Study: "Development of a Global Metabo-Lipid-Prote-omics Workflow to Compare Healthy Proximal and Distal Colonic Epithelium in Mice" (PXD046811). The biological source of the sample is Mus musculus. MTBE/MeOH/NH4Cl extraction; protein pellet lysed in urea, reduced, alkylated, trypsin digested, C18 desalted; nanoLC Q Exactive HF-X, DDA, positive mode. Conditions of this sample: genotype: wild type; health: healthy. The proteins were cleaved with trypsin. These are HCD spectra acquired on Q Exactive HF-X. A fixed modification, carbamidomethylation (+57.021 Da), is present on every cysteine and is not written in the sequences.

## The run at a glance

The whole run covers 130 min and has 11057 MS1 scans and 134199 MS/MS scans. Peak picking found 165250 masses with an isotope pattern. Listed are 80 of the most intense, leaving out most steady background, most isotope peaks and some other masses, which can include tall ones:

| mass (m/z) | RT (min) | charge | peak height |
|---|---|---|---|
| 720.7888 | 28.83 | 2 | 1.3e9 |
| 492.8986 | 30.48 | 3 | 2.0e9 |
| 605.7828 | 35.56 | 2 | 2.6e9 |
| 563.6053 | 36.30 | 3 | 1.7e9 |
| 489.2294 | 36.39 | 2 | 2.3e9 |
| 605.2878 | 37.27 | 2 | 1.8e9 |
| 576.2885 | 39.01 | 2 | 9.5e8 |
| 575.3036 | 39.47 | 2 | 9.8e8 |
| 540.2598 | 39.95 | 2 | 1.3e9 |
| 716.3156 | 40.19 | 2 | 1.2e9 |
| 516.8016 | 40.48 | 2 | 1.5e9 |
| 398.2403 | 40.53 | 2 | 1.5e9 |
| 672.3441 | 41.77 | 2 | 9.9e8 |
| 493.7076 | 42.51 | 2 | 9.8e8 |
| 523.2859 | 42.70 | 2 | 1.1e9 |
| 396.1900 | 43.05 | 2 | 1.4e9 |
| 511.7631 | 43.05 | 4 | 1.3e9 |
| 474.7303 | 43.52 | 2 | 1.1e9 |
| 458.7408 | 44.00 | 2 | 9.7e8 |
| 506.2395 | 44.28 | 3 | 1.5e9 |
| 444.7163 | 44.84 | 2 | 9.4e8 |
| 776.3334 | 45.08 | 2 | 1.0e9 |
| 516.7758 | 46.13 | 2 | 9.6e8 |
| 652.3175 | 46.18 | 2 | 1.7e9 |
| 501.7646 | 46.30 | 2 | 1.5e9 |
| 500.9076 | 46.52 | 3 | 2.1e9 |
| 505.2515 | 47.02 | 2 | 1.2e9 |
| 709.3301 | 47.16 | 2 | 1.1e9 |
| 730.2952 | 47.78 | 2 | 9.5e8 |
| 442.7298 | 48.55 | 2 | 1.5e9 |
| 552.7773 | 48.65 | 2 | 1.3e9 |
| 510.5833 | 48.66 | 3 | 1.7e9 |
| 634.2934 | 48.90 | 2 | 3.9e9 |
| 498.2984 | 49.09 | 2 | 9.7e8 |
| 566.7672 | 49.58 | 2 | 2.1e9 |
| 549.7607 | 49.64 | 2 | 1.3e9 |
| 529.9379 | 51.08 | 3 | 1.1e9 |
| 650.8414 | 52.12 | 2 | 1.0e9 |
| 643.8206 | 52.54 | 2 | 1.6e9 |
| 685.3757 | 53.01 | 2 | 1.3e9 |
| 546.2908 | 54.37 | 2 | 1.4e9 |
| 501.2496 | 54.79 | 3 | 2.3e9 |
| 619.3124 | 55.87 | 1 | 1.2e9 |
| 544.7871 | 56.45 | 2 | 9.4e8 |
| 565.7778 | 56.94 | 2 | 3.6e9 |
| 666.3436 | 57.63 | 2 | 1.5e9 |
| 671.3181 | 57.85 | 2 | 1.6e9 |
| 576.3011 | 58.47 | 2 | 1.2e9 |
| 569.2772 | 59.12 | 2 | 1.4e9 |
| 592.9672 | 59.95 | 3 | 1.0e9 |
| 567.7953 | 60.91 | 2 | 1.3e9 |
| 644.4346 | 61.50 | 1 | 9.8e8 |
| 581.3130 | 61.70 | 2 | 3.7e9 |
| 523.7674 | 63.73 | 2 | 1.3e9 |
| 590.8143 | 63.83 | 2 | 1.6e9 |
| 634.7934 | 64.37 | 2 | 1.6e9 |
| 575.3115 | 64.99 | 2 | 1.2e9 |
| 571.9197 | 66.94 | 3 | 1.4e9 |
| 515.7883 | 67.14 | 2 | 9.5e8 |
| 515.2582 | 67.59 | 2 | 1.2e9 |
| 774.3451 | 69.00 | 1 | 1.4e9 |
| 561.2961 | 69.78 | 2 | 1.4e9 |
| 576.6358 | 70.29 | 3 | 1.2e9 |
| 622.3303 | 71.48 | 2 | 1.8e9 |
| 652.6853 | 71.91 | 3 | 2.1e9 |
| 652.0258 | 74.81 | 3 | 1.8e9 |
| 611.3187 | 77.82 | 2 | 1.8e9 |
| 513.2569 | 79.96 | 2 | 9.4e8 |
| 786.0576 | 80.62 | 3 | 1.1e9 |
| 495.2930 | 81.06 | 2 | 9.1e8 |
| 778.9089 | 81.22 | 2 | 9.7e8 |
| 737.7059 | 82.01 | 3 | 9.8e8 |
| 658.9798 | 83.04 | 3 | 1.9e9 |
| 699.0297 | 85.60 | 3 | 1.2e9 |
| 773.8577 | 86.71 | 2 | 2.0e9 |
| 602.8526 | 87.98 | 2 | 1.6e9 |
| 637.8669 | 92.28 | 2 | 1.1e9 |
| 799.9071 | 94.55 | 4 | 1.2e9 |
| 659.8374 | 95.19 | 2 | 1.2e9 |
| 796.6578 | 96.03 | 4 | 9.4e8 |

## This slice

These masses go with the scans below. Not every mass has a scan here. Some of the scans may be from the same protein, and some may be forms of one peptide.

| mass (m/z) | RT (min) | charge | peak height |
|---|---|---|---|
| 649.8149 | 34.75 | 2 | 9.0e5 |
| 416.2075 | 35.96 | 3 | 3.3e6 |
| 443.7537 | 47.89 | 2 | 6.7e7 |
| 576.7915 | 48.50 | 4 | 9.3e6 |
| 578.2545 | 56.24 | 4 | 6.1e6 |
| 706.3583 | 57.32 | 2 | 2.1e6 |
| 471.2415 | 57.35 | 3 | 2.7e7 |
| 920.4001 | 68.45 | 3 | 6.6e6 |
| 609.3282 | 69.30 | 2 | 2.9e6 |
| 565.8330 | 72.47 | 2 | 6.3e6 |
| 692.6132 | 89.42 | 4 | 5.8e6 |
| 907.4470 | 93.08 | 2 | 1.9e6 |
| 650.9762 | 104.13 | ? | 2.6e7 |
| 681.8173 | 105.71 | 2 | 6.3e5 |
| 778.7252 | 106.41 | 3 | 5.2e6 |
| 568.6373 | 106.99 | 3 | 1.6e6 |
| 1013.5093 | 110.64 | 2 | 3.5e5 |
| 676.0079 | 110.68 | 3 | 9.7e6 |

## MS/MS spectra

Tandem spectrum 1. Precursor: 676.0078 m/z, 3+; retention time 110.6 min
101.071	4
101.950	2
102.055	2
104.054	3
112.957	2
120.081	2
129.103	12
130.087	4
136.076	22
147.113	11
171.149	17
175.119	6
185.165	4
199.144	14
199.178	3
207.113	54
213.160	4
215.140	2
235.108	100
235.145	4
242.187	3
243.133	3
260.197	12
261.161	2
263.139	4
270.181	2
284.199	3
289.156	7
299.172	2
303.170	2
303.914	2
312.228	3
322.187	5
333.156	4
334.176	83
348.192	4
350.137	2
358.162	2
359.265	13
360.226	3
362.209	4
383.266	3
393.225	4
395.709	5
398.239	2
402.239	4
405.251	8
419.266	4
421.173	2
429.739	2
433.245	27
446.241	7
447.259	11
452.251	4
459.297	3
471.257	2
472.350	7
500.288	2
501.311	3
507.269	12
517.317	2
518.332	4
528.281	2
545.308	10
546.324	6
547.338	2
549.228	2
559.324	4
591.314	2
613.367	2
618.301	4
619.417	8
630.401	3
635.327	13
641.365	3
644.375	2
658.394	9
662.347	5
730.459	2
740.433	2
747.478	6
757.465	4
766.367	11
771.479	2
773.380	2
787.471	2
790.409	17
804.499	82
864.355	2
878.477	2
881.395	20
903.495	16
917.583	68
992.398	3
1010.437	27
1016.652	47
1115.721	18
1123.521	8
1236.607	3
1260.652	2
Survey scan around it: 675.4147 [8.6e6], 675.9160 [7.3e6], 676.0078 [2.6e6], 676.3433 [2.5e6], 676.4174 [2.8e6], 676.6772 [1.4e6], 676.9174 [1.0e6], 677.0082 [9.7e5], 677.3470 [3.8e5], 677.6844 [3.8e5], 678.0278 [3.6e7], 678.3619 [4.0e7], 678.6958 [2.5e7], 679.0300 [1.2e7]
What it could be:
* IKADYAQLLEDMQNAFR, probability 99%
Source protein: V-type proton ATPase catalytic subunit A (Atp6v1a, P50516)
Fragment ions: 101.071 (Q immonium) | 102.055 (E immonium) | 104.054 (M immonium) | 120.081 (F immonium) | 136.076 (Y immonium) | 175.119 (y1) | 242.187 (b2) | 322.187 (y2) | 333.156 (int(NAF)) | 350.137 (int(ADY)) | 358.162 (int(LED)) | 393.225 (y3) | 395.709 (b7++) | 421.173 (int(ADYA)) | 452.251 (b8++) | 507.269 (y4) | 591.314 (b5) | 618.301 (y5-NH3) | 635.327 (y5) | 662.347 (b6) | 766.367 (y6) | 773.380 (b7-NH3) | 790.409 (b7) | 881.395 (y7) | 903.495 (b8) | 1010.437 (y8) | 1123.521 (y9) | 1236.607 (y10) | 1260.652 (b11)
Likely interfering peptide: AYVVLGQFLVLK (2+), giving 147.113 (y1) | 235.108 (b2) | 260.197 (y2) | 334.176 (b3) | 359.265 (y3) | 433.245 (b4) | 472.350 (y4) | 619.417 (y5) | 747.478 (y6) | 804.499 (y7) | 878.477 (b8) | 917.583 (y8) | 1016.652 (y9) | 1115.721 (y10)

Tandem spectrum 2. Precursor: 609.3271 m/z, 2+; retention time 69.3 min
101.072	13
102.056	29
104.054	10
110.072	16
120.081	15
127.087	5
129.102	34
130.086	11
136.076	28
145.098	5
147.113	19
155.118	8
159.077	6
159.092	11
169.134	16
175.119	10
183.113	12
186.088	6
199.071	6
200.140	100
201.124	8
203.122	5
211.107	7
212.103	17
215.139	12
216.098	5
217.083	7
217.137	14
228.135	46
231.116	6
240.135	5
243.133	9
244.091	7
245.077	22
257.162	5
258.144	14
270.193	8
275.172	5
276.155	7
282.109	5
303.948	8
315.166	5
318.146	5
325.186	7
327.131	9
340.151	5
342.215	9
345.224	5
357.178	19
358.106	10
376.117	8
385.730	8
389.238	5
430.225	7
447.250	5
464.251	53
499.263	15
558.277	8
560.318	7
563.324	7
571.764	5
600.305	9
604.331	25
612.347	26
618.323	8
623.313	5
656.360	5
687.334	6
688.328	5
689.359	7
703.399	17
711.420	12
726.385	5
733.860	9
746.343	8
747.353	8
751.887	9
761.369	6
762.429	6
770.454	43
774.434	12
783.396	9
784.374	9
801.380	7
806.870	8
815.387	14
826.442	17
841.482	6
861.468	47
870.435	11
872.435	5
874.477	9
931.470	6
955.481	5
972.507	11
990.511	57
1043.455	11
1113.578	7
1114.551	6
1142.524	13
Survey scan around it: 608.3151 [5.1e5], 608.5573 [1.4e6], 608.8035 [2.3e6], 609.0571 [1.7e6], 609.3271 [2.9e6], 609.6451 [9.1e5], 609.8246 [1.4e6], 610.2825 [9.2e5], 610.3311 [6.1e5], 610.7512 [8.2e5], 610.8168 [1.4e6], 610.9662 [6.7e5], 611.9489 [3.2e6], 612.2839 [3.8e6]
What it could be:
* NLESAVSQIEK, probability 90%
Source protein: Rho-associated protein kinase 1 (Rock1, P70335)
Fragment ions: 101.072 (Q immonium) | 102.056 (E immonium) | 129.102 (y1-H2O) | 130.086 (y1-NH3) | 147.113 (y1) | 200.140 (a2) | 211.107 (b2-NH3) | 228.135 (b2) | 258.144 (y2-H2O) | 276.155 (y2) | 315.166 (int(VSQ)) | 340.151 (b3-NH3) | 357.178 (b3) | 389.238 (y3) | 604.331 (y5) | 703.399 (y6) | 774.434 (y7) | 861.468 (y8) | 972.507 (y9-H2O) | 990.511 (y9)

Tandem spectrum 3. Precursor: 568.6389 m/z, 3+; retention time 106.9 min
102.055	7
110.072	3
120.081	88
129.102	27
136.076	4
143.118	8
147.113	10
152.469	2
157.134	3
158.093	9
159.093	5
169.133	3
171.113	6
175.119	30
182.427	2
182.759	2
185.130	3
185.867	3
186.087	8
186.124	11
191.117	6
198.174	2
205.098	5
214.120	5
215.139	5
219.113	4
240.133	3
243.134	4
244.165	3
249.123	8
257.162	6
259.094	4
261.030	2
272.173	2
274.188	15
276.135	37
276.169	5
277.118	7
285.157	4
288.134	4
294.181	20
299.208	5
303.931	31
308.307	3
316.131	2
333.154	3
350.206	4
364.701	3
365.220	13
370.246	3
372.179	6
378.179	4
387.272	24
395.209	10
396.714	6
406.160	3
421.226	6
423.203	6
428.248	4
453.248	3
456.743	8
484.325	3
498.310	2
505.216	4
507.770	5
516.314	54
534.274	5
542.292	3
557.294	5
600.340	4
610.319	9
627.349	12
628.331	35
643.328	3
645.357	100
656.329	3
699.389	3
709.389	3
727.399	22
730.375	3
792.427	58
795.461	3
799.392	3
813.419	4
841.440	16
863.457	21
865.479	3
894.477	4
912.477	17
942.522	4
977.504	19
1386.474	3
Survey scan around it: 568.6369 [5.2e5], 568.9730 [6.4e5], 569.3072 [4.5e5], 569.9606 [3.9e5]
What it could be:
* GKIEEAVNAFEELVR, probability 99%
Source protein: Aspartyl/asparaginyl beta-hydroxylase (Asph, Q8BSY0)
Fragment ions: 102.055 (E immonium) | 120.081 (F immonium) | 143.118 (int(AV-CO)) | 158.093 (y1-NH3) | 171.113 (int(AV)) | 175.119 (y1) | 186.087 (int(NA)) | 186.124 (b2) | 191.117 (int(AF-CO)) | 214.120 (int(VN)) | 215.139 (int(IE-CO)) | 219.113 (int(AF)) | 243.134 (int(IE)) | 249.123 (int(FE-CO)) | 257.162 (y2-NH3) | 259.094 (int(EE)) | 274.188 (y2) | 277.118 (int(FE)) | 285.157 (int(AVN)) | 299.208 (b3) | 333.154 (int(NAF)) | 370.246 (y3-NH3) | 372.179 (int(IEE)) | 387.272 (y3) | 396.714 (y6++) | 406.160 (int(FEE)) | 421.226 (b8++) | 428.248 (b4) | 456.743 (b9++) | 516.314 (y4) | 557.294 (b5) | 610.319 (b6-H2O) | 627.349 (y5-H2O) | 628.331 (b6) | 645.357 (y5) | 709.389 (b7-H2O) | 727.399 (b7) | 792.427 (y6) | 841.440 (b8) | 863.457 (y7) | 894.477 (b9-H2O) | 912.477 (b9) | 977.504 (y8)

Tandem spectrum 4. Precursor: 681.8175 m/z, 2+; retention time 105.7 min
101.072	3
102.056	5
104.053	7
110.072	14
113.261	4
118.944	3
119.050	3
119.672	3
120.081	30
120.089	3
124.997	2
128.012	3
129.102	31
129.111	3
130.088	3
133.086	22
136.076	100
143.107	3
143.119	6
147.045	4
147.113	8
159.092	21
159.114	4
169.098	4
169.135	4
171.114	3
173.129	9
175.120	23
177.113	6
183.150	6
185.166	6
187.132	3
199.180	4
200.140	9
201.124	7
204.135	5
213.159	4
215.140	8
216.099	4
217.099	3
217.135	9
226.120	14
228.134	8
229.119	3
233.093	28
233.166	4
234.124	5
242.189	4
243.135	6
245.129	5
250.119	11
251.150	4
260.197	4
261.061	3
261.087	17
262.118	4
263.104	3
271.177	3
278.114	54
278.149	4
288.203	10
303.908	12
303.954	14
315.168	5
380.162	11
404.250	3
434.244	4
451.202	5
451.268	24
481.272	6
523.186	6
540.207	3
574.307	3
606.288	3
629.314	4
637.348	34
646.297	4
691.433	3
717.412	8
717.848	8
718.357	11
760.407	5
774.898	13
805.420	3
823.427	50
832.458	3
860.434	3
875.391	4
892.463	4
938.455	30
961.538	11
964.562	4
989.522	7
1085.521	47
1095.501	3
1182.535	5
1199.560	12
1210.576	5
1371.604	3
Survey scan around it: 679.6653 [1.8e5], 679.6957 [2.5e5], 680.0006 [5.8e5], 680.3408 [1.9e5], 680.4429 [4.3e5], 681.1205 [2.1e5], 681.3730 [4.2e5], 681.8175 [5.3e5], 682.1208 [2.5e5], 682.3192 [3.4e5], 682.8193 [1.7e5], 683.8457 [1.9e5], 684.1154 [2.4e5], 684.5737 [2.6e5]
What it could be:
* YNFDWWYLR, probability 99%
Source protein: Angiotensin-converting enzyme (Ace, P09470)
Fragment ions: 120.081 (F immonium) | 136.076 (Y immonium) | 159.092 (W immonium) | 175.120 (y1) | 234.124 (int(NF-CO)) | 250.119 (a2) | 261.087 (b2-NH3) | 262.118 (int(NF)) | 263.104 (int(FD)) | 271.177 (y2-NH3) | 278.114 (b2) | 288.203 (y2) | 434.244 (y3-NH3) | 451.268 (y3) | 523.186 (b4-NH3) | 540.207 (b4) | 637.348 (y4) | 823.427 (y5) | 938.455 (y6) | 1085.521 (y7) | 1182.535 (y8-NH3) | 1199.560 (y8)

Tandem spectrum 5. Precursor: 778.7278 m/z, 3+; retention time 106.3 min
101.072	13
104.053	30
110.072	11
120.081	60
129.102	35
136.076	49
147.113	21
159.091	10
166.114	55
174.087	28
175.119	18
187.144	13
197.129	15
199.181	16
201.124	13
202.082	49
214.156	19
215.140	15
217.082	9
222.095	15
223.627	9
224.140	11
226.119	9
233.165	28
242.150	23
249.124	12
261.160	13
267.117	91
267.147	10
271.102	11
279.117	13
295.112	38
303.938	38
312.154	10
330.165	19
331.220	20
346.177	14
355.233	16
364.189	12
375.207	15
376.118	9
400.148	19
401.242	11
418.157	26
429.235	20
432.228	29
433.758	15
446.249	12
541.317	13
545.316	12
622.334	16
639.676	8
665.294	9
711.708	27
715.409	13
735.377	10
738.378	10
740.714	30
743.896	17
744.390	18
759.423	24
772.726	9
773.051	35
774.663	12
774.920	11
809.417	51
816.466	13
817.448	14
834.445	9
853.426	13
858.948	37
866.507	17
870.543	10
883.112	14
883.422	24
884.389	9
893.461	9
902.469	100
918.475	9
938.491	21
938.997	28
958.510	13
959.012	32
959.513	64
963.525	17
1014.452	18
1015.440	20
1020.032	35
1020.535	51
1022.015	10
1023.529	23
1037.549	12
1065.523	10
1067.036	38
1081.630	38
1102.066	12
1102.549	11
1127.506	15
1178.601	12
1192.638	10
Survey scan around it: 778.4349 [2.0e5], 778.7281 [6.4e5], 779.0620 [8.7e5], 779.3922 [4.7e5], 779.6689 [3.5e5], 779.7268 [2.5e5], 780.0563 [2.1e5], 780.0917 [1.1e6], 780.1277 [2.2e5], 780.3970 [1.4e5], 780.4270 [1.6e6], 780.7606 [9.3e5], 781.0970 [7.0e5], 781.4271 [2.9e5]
What it could be:
* NSSELSVMKDDVLEILDDRR, probability 99%
Source protein: Epidermal growth factor receptor kinase substrate 8 (Eps8, Q08509)
Fragment ions: 104.053 (M immonium) | 166.114 (y2++) | 174.087 (a2) | 175.119 (y1) | 202.082 (b2) | 223.627 (y3++) | 271.102 (b3-H2O) | 312.154 (int(SEL-H2O)) | 330.165 (int(SEL)) | 331.220 (y2) | 400.148 (b4-H2O) | 418.157 (b4) | 429.235 (int(ELSV)) | 446.249 (y3) | 622.334 (y10++) | 735.377 (y12-NH3++) | 740.714 (y19+++) | 743.896 (y12++) | 772.726 (parent-H2O+++) | 773.051 (parent-NH3+++) | 809.417 (y13++) | 858.948 (y14++) | 893.461 (y15-H2O++) | 902.469 (y15++) | 959.012 (y16++) | 959.513 (y16++ 13C) | 1023.529 (y17++) | 1067.036 (y18++)

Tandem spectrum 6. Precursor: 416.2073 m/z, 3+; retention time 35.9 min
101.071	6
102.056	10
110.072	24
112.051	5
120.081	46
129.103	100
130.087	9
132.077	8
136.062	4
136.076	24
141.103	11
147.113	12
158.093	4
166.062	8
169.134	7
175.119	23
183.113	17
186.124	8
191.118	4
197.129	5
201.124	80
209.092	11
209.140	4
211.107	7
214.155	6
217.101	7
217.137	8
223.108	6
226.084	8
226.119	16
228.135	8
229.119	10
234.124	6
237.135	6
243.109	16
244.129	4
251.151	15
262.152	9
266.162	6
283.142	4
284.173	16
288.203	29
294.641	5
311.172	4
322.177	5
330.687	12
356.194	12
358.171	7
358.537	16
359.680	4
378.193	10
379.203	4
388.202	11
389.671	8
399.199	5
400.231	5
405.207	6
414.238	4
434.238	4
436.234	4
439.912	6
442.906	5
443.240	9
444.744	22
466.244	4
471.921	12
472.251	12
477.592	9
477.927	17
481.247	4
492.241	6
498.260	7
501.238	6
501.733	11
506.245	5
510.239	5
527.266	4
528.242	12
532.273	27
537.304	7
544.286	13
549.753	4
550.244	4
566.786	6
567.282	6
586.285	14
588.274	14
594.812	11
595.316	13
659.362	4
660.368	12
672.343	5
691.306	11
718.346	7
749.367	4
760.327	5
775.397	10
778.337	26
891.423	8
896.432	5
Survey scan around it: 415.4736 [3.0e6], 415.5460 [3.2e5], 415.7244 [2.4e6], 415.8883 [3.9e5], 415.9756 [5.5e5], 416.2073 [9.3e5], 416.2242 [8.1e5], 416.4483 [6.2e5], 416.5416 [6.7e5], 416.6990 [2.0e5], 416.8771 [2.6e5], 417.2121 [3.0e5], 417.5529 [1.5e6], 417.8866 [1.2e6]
What it could be:
* LNQISYEDHK, probability 99%
Source protein: Complement factor B (Cfb, P04186)
Fragment ions: 101.071 (Q immonium) | 102.056 (E immonium) | 110.072 (H immonium) | 129.103 (y1-H2O) | 130.087 (y1-NH3) | 136.076 (Y immonium) | 147.113 (y1) | 211.107 (b2-NH3) | 228.135 (b2) | 266.162 (y2-H2O) | 284.173 (y2) | 356.194 (b3) | 389.671 (y6++) | 399.199 (y3) | 501.238 (y8-H2O++) | 501.733 (y8-NH3++) | 528.242 (y4) | 691.306 (y5) | 760.327 (y6-H2O) | 778.337 (y6) | 891.423 (y7)

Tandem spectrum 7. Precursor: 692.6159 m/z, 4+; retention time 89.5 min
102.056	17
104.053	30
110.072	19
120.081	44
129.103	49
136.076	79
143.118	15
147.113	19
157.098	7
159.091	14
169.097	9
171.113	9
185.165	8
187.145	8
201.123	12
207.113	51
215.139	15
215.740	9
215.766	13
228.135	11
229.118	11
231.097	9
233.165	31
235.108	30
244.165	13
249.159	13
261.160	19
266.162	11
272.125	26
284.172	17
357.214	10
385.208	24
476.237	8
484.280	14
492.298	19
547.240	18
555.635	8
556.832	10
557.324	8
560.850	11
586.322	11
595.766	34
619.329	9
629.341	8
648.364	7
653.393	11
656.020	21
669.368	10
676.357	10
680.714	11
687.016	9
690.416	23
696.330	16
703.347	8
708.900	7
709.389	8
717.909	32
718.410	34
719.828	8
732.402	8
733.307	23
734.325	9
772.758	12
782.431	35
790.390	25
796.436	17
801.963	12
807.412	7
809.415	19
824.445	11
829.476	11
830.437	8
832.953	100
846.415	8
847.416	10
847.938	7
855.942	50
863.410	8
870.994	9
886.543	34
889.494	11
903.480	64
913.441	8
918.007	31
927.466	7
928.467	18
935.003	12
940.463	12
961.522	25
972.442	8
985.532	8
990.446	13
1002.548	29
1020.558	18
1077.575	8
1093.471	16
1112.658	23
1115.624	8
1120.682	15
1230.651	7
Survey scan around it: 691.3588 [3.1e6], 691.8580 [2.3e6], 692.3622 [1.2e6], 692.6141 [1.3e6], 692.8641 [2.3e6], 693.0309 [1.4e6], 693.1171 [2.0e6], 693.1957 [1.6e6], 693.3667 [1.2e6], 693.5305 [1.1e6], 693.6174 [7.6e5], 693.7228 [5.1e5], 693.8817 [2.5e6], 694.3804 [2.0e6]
What it could be:
* IFNN(deam)GADLSGITEENAPLKLSQAVHK, probability 80%
* IFN(deam)NGADLSGITEENAPLKLSQAVHK, probability 15%
Source protein: Alpha-1-antitrypsin 1-1 (Serpina1a, P07758) (or a close relative)
Fragment ions, assuming the first: 102.056 (E immonium) | 110.072 (H immonium) | 120.081 (F immonium) | 129.103 (y1-H2O) | 147.113 (y1) | 233.165 (a2) | 261.160 (b2) | 266.162 (y2-H2O) | 284.172 (y2) | 555.635 (y15+++) | 560.850 (y10++) | 653.393 (y12++) | 669.368 (y6) | 708.900 (y13-H2O++) | 709.389 (y13-NH3++) | 717.909 (y13++) | 718.410 (y13++ 13C) | 733.307 (b7) | 782.431 (y14++) | 824.445 (y15-NH3++) | 832.953 (y15++) | 889.494 (y16++) | 918.007 (y17++) | 961.522 (y18++) | 972.442 (b10-H2O) | 990.446 (b10) | 1120.682 (y10)

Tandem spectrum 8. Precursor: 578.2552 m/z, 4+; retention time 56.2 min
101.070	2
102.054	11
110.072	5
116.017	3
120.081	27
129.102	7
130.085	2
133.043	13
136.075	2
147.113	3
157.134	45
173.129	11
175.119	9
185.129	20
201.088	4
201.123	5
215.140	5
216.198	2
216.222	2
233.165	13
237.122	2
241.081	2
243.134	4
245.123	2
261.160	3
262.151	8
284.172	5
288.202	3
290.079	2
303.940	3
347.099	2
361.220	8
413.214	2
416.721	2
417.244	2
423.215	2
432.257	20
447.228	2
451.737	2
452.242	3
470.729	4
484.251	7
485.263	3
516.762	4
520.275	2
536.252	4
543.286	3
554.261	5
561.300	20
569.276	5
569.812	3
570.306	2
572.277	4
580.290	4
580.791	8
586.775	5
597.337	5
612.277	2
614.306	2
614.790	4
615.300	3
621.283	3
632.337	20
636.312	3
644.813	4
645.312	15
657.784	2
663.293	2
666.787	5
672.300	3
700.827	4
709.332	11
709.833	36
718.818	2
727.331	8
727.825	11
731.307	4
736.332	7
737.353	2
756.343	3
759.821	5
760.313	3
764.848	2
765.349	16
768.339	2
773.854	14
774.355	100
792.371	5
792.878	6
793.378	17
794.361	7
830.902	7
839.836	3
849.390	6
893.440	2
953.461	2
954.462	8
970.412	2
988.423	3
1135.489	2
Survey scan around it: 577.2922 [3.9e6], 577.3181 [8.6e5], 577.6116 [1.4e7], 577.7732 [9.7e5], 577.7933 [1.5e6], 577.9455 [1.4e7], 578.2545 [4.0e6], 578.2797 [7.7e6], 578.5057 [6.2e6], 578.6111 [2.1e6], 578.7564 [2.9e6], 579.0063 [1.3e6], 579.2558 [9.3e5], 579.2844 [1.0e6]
What it could be:
* PKHEFSVDMTCEGCAEAVSR, probability 99%
Source protein: Copper transport protein ATOX1 (Atox1, O08997)
Fragment ions: 102.054 (E immonium) | 110.072 (H immonium) | 120.081 (F immonium) | 133.043 (C(cam) immonium) | 175.119 (y1) | 245.123 (y2-NH3) | 262.151 (y2) | 347.099 (int(CEG)) | 361.220 (y3) | 413.214 (b7++) | 432.257 (y4) | 470.729 (b8++) | 536.252 (b9++) | 543.286 (y5-H2O) | 561.300 (y5) | 586.775 (b10++) | 632.337 (y6) | 657.784 (b11-H2O++) | 666.787 (b11++) | 709.332 (b6-NH3) | 731.307 (b12++) | 759.821 (b13++) | 774.355 (y7-H2O) | 792.371 (y7) | 839.836 (b14++) | 849.390 (y8)

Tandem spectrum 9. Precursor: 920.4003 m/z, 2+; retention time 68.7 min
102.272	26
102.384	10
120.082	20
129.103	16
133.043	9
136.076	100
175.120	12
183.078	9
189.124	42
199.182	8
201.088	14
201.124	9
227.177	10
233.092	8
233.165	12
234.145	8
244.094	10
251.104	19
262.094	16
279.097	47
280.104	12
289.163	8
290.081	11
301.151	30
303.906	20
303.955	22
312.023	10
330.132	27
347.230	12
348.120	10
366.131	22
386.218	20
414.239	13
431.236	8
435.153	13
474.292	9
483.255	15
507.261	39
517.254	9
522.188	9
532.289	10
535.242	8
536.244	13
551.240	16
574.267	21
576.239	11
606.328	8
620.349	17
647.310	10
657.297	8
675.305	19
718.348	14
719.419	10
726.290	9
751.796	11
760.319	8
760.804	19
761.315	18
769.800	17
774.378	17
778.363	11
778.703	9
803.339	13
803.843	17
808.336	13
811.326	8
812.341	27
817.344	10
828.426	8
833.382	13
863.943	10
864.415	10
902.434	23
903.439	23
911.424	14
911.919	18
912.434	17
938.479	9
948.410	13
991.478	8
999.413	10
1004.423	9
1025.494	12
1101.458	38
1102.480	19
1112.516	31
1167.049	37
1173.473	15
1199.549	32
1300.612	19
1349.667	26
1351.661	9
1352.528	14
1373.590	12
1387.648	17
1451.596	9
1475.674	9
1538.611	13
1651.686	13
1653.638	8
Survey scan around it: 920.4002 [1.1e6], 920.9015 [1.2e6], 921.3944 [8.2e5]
What it could be:
* YDSSSTSSSDRYDSLLG, probability 99%
Source protein: Protein phosphatase 1 regulatory subunit 12A (Ppp1r12a, Q9DBR7)
Fragment ions: 136.076 (Y immonium) | 189.124 (y2) | 251.104 (a2) | 279.097 (b2) | 348.120 (b3-H2O) | 366.131 (b3) | 435.153 (b4-H2O) | 522.188 (b5-H2O) | 726.290 (b13++) | 760.804 (b14-H2O++) | 769.800 (b14++) | 817.344 (b15-H2O++) | 1025.494 (y9) | 1112.516 (y10) | 1173.473 (b11) | 1199.549 (y11) | 1300.612 (y12) | 1387.648 (y13) | 1538.611 (b14) | 1651.686 (b15)

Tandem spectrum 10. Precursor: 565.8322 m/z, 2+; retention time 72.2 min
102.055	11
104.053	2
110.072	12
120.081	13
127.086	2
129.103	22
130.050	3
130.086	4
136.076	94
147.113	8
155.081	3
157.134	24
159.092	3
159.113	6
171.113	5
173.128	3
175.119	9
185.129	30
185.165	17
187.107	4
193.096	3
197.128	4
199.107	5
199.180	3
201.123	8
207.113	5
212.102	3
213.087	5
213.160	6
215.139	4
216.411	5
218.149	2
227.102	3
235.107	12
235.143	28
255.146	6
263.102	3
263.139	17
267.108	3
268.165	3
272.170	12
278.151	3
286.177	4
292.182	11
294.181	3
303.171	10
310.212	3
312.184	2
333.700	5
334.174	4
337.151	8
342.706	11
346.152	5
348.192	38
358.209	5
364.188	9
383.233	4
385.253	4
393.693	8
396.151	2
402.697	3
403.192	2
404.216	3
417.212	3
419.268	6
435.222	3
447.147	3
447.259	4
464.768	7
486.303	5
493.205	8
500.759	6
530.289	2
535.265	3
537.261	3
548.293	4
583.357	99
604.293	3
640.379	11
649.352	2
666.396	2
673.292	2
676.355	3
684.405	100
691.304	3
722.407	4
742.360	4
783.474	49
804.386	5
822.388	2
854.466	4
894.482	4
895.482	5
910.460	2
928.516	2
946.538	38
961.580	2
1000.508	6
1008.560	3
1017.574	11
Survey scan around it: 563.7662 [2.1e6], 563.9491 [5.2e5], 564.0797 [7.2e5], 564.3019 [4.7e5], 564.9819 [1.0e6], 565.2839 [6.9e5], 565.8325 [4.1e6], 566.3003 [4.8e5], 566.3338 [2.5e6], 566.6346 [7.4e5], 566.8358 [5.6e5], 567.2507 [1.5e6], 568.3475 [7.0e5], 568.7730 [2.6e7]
What it could be:
* LAYVTPTIPR, probability 99%
Source protein: Protein phosphatase 1 regulatory subunit 12A (Ppp1r12a, Q9DBR7)
Fragment ions: 136.076 (Y immonium) | 157.134 (a2) | 171.113 (int(TP-CO)) | 173.128 (int(VT-CO)) | 175.119 (y1) | 185.129 (b2) | 197.128 (int(TI-H2O)) | 199.107 (int(TP)) | 201.123 (int(VT)) | 207.113 (int(AY-CO)) | 215.139 (int(TI)) | 235.107 (int(AY)) | 235.143 (int(YV-CO)) | 255.146 (y2-NH3) | 263.139 (int(YV)) | 272.170 (y2) | 292.182 (y5++) | 333.700 (y6-H2O++) | 334.174 (int(AYV)) | 342.706 (y6++) | 348.192 (b3) | 364.188 (int(YVT)) | 383.233 (y7-H2O++) | 385.253 (y3) | 419.268 (a4) | 435.222 (int(AYVT)) | 447.259 (b4) | 464.768 (y8-H2O++) | 486.303 (y4) | 583.357 (y5) | 666.396 (y6-H2O) | 684.405 (y6) | 783.474 (y7) | 946.538 (y8) | 1017.574 (y9)

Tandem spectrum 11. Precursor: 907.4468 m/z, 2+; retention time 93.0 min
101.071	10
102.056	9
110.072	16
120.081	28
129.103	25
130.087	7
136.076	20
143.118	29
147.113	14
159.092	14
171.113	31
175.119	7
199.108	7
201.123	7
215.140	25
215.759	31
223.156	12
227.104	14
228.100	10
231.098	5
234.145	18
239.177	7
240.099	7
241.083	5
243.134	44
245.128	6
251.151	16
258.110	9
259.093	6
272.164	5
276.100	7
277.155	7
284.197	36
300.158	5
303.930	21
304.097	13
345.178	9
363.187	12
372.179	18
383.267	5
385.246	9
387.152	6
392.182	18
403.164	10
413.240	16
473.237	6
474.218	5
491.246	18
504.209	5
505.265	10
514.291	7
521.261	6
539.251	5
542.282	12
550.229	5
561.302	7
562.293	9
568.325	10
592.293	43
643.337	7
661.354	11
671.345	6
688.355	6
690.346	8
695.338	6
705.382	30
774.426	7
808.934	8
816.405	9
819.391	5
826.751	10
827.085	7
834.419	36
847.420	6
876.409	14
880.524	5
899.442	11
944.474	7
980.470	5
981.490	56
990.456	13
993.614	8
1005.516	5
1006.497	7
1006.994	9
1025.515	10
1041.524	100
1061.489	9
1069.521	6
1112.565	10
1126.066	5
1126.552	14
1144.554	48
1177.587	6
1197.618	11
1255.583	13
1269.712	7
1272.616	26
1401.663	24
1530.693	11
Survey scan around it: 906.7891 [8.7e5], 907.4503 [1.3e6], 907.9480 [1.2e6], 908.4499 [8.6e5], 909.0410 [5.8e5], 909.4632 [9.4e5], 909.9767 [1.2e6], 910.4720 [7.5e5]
What it could be:
* GILEEQYFELTQESK, probability 99%
Source protein: Rho-associated protein kinase 1 (Rock1, P70335)
Fragment ions: 101.071 (Q immonium) | 102.056 (E immonium) | 120.081 (F immonium) | 129.103 (y1-H2O) | 130.087 (y1-NH3) | 136.076 (Y immonium) | 143.118 (a2) | 147.113 (y1) | 171.113 (b2) | 215.140 (int(LT)) | 231.098 (int(EE-CO)) | 234.145 (y2) | 240.099 (int(EQ-H2O)) | 241.083 (int(EE-H2O)) | 243.134 (int(LE)) | 258.110 (int(EQ)) | 259.093 (int(EE)) | 284.197 (b3) | 345.178 (y3-H2O) | 363.187 (y3) | 372.179 (int(LEE)) | 385.246 (a4) | 387.152 (int(EEQ)) | 413.240 (b4) | 473.237 (y4-H2O) | 474.218 (y4-NH3) | 491.246 (y4) | 514.291 (a5) | 542.282 (b5) | 592.293 (y5) | 688.355 (y6-NH3) | 705.382 (y6) | 816.405 (y7-H2O) | 834.419 (y7) | 980.470 (b8) | 981.490 (y8) | 1126.552 (y9-H2O) | 1144.554 (y9) | 1255.583 (y10-NH3) | 1272.616 (y10) | 1401.663 (y11) | 1530.693 (y12)

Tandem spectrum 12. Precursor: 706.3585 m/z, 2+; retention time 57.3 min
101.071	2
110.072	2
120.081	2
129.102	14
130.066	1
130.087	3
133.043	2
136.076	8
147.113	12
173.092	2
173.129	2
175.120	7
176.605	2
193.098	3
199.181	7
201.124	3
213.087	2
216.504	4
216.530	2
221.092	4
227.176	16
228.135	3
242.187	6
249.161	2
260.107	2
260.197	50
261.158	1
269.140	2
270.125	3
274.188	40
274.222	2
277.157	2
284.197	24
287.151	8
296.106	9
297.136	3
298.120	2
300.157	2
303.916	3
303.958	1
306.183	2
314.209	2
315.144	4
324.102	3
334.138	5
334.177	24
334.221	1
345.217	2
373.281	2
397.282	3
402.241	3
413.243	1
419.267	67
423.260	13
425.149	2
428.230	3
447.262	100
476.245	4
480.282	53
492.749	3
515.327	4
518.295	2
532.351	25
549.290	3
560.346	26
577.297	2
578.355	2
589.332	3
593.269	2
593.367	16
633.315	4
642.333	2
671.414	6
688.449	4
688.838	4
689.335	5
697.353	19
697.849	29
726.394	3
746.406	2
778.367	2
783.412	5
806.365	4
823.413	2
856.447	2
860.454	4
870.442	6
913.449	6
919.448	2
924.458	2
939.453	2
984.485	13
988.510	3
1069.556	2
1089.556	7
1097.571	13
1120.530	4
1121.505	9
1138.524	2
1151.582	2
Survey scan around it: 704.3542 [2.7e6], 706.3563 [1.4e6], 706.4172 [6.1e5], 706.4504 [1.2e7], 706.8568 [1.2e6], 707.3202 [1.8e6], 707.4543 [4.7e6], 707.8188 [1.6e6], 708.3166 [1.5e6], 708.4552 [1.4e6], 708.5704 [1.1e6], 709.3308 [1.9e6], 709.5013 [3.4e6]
What it could be:
* QWLNSGHISDVR, probability 99%
Source protein: Protein phosphatase 1 regulatory subunit 12A (Ppp1r12a, Q9DBR7)
Fragment ions: 101.071 (a1) | 110.072 (H immonium) | 175.120 (y1) | 274.188 (y2) | 287.151 (a2) | 297.136 (b2-H2O) | 298.120 (b2-NH3) | 315.144 (b2) | 428.230 (b3) | 476.245 (y4) | 492.749 (y9++) | 549.290 (y10++) | 589.332 (y5) | 633.315 (y11-H2O++) | 642.333 (y11++) | 697.353 (parent-H2O++) | 697.849 (parent-NH3++) | 726.394 (y6) | 783.412 (y7) | 806.365 (b7-NH3) | 870.442 (y8) | 919.448 (b8-NH3) | 984.485 (y9) | 1097.571 (y10) | 1120.530 (b10-H2O) | 1121.505 (b10-NH3) | 1138.524 (b10)
Likely interfering peptide: CYTQNIDTLER (2+), giving 324.102 (b2) | 425.149 (b3) | 518.295 (y4) | 746.406 (y6) | 860.454 (y7) | 988.510 (y8) | 1089.556 (y9)

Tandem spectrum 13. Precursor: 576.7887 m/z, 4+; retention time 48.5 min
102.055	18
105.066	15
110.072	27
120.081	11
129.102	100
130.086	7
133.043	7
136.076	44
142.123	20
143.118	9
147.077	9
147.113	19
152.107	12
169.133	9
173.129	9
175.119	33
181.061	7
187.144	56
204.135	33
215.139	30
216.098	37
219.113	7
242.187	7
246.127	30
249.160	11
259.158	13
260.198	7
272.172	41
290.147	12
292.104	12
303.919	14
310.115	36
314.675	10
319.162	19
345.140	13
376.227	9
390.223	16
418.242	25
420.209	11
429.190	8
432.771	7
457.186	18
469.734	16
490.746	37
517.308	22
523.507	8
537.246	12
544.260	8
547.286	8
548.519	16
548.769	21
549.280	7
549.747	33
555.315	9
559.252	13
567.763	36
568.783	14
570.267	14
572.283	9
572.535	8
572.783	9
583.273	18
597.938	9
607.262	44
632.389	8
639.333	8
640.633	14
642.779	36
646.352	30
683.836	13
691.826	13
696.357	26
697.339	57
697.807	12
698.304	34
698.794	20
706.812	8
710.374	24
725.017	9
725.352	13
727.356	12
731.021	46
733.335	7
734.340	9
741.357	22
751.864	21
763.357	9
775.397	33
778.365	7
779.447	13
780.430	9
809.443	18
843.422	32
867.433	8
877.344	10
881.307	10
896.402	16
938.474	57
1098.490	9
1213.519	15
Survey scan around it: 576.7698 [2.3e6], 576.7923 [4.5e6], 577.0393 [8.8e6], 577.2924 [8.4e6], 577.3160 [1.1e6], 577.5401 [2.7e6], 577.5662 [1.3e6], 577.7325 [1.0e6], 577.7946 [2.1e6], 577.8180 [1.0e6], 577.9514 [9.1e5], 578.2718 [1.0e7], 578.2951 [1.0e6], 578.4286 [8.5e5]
What it could be:
* LTGIKHELQAN(deam)CYEEVKDR, probability 99%
Source protein: Cofilin-1 (Cfl1, P18760)
Fragment ions: 102.055 (E immonium) | 110.072 (H immonium) | 133.043 (C(cam) immonium) | 136.076 (Y immonium) | 175.119 (y1) | 187.144 (a2) | 215.139 (b2) | 242.187 (int(IK)) | 259.158 (y4++) | 290.147 (y2) | 314.675 (y5-H2O++) | 390.223 (b7++) | 418.242 (y3) | 469.734 (y7++) | 517.308 (y4) | 548.519 (y18++++) | 548.769 (y18++++ 13C) | 549.747 (y8++) | 572.283 (parent-H2O++++) | 572.535 (parent-NH3++++) | 572.783 (parent-NH3++++ 13C) | 597.938 (y14+++) | 607.262 (y9++) | 632.389 (b6-H2O) | 640.633 (y15+++) | 642.779 (y10++) | 646.352 (y5) | 683.836 (b12++) | 697.339 (y17+++) | 697.807 (y11-H2O++) | 698.304 (y11-NH3++) | 706.812 (y11++) | 731.021 (y18+++) | 763.357 (y12++) | 775.397 (y6) | 779.447 (b7) | 896.402 (y14++) | 1098.490 (y8) | 1213.519 (y9)

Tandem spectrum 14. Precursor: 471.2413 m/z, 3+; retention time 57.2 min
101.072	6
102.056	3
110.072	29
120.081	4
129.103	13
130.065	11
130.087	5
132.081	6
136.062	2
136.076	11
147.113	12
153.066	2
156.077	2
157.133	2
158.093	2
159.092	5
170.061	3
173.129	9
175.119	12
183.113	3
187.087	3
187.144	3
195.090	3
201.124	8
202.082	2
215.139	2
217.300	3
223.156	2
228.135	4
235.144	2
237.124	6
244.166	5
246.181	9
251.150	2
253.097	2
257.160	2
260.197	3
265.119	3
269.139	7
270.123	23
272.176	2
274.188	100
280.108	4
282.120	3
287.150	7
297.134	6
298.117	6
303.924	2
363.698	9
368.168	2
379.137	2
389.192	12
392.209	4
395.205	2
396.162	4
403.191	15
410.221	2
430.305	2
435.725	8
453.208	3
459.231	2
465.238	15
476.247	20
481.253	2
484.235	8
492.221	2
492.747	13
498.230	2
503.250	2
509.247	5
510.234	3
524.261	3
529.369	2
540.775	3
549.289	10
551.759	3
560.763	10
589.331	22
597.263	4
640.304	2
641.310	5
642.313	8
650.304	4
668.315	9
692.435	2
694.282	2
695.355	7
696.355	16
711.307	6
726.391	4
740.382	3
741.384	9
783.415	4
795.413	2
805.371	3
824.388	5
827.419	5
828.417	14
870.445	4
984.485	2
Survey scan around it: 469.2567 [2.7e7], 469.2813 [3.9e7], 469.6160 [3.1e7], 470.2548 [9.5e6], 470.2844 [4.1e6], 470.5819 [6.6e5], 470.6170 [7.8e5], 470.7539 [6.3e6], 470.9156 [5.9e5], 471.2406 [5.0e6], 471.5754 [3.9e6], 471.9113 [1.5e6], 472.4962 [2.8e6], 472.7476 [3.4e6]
Same neutral mass as scan 12, in a different charge state and at about the same time. The peaks in common include scan 12's y4, y5, y6, y7, y8, y9, y9++ and y10++.
What it could be:
* QWLNSGHISDVR, probability 99%
Source protein: Protein phosphatase 1 regulatory subunit 12A (Ppp1r12a, Q9DBR7)
Fragment ions: 101.072 (a1) | 110.072 (H immonium) | 158.093 (y1-NH3) | 159.092 (W immonium) | 173.129 (int(IS-CO)) | 175.119 (y1) | 183.113 (int(IS-H2O)) | 195.090 (int(GH)) | 201.124 (int(IS)) | 202.082 (int(NS)) | 223.156 (int(HI-CO)) | 228.135 (int(LN)) | 251.150 (int(HI)) | 257.160 (y2-NH3) | 274.188 (y2) | 282.120 (int(SGH)) | 287.150 (a2) | 297.134 (b2-H2O) | 298.117 (b2-NH3) | 363.698 (y6++) | 392.209 (y7++) | 395.205 (int(SGHI)) | 396.162 (int(NSGH)) | 403.191 (b7-H2O++) | 410.221 (b3-H2O) | 435.725 (y8++) | 453.208 (int(HISD)) | 465.238 (parent-H2O+++) | 476.247 (y4) | 484.235 (y9-NH3++) | 492.747 (y9++) | 503.250 (b9-H2O++) | 524.261 (b4-H2O) | 540.775 (y10-NH3++) | 549.289 (y10++) | 560.763 (b10-H2O++) | 589.331 (y5) | 668.315 (b6-H2O) | 726.391 (y6) | 783.415 (y7) | 805.371 (b7-H2O) | 870.445 (y8) | 984.485 (y9)

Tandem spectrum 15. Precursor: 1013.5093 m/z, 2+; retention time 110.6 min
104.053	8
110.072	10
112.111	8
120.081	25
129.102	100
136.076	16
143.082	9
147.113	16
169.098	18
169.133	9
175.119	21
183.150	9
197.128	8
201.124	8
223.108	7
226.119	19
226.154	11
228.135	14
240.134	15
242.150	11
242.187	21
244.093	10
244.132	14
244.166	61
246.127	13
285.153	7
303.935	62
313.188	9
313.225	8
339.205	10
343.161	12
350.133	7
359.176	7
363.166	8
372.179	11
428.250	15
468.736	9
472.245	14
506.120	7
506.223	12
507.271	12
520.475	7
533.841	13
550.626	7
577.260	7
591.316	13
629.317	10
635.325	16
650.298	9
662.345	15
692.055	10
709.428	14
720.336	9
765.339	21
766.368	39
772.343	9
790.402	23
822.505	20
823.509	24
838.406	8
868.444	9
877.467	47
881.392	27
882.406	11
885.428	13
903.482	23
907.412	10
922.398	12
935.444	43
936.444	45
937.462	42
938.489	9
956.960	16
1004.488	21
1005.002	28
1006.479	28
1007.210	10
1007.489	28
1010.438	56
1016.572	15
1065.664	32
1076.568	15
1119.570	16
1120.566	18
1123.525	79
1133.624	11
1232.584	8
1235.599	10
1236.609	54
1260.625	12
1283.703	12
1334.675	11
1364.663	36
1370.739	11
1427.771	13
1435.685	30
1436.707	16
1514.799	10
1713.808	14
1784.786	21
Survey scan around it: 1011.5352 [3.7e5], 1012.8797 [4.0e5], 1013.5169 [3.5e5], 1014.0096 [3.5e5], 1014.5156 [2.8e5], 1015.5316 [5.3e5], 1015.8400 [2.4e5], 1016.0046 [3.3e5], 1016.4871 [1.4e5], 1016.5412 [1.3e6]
The same neutral mass as scan 1, at another charge and at about the same time. Recurring here: that scan's y1, y4, y5, y6, y7, y8, y9 and y10.
What it could be:
* IKADYAQLLEDMQNAFR, probability 99%
Source protein: V-type proton ATPase catalytic subunit A (Atp6v1a, P50516)
Fragment ions: 104.053 (M immonium) | 120.081 (F immonium) | 136.076 (Y immonium) | 175.119 (y1) | 242.187 (b2) | 313.188 (int(AQL)) | 313.225 (b3) | 350.133 (int(ADY)) | 363.166 (int(YAQ)) | 428.250 (b4) | 507.271 (y4) | 591.316 (b5) | 635.325 (y5) | 662.345 (b6) | 766.368 (y6) | 790.402 (b7) | 881.392 (y7) | 903.482 (b8) | 956.960 (y16++) | 1004.488 (parent-H2O++) | 1005.002 (parent-NH3++) | 1010.438 (y8) | 1016.572 (b9) | 1123.525 (y9) | 1236.609 (y10) | 1260.625 (b11) | 1364.663 (y11) | 1435.685 (y12) | 1713.808 (y14)

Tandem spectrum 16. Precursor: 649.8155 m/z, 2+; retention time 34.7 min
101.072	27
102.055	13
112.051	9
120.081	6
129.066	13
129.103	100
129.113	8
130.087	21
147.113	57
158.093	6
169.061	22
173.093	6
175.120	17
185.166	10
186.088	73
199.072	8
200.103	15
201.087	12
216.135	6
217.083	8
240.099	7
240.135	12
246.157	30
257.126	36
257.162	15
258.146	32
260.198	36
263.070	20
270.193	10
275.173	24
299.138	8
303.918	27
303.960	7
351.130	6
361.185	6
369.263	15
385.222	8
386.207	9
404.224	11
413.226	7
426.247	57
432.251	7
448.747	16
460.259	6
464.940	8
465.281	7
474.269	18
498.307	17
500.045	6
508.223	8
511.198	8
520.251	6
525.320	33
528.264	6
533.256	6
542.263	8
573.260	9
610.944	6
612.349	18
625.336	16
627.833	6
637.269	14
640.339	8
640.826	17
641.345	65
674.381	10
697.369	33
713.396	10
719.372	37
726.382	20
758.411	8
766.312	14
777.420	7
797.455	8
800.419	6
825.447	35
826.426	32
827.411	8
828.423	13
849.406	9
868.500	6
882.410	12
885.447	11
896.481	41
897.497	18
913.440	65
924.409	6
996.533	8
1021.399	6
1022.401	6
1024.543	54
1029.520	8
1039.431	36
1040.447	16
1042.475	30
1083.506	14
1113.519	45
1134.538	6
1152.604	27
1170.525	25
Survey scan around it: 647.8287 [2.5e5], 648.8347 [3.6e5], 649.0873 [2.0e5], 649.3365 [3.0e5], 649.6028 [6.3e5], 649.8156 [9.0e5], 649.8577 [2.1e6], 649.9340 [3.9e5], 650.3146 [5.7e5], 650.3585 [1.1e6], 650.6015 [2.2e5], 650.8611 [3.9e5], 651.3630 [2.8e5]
What it could be:
* KSSFSNSADDIK, probability 90%
Source protein: Chromobox protein homolog 5 (Cbx5, Q61686)
Fragment ions: 120.081 (F immonium) | 129.103 (y1-H2O) | 130.087 (y1-NH3) | 147.113 (y1) | 216.135 (b2) | 260.198 (y2) | 275.173 (a3) | 533.256 (y10-H2O++) | 849.406 (y8) | 924.409 (b9) | 1022.401 (b10-NH3) | 1039.431 (b10) | 1083.506 (y10) | 1170.525 (y11)
Likely interfering peptide: RLPEETVAQQK (2+), giving 270.193 (b2) | 474.269 (y4) | 625.336 (b5) | 674.381 (y6) | 726.382 (b6) | 825.447 (b7) | 896.481 (b8) | 1024.543 (b9) | 1029.520 (y9) | 1152.604 (b10)

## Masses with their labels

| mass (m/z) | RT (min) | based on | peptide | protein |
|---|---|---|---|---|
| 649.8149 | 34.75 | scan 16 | KSSFSNSADDIK | Cbx5 |
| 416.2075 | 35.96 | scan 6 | LNQISYEDHK | Cfb |
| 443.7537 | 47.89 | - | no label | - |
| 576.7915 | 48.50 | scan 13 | LTGIKHELQAN(deam)CYEEVKDR | Cfl1 |
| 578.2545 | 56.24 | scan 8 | PKHEFSVDMTCEGCAEAVSR | Atox1 |
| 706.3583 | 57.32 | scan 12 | QWLNSGHISDVR | Ppp1r12a |
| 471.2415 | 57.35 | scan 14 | QWLNSGHISDVR | Ppp1r12a |
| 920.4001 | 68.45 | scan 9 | YDSSSTSSSDRYDSLLG | Ppp1r12a |
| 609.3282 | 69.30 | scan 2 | NLESAVSQIEK | Rock1 |
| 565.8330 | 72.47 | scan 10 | LAYVTPTIPR | Ppp1r12a |
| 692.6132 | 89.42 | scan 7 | IFNN(deam)GADLSGITEENAPLKLSQAVHK (site uncertain) | Serpina1a (or a close relative) |
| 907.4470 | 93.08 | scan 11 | GILEEQYFELTQESK | Rock1 |
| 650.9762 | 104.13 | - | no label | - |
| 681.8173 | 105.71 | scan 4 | YNFDWWYLR | Ace |
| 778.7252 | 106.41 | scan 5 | NSSELSVMKDDVLEILDDRR | Eps8 |
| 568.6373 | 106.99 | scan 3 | GKIEEAVNAFEELVR | Asph |
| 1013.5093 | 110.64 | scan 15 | IKADYAQLLEDMQNAFR | Atp6v1a |
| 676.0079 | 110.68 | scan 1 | IKADYAQLLEDMQNAFR | Atp6v1a |

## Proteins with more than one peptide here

- Scans 2 and 11: 2 peptides of Rho-associated protein kinase 1 (Rock1, P70335). These scans cover residues 476-486 and 907-921 of its 1354 residues.
- Scans 9, 10, 12 and 14: 3 peptides of Protein phosphatase 1 regulatory subunit 12A (Ppp1r12a, Q9DBR7). These scans cover residues 183-194, 494-503 and 889-905 of its 1029 residues.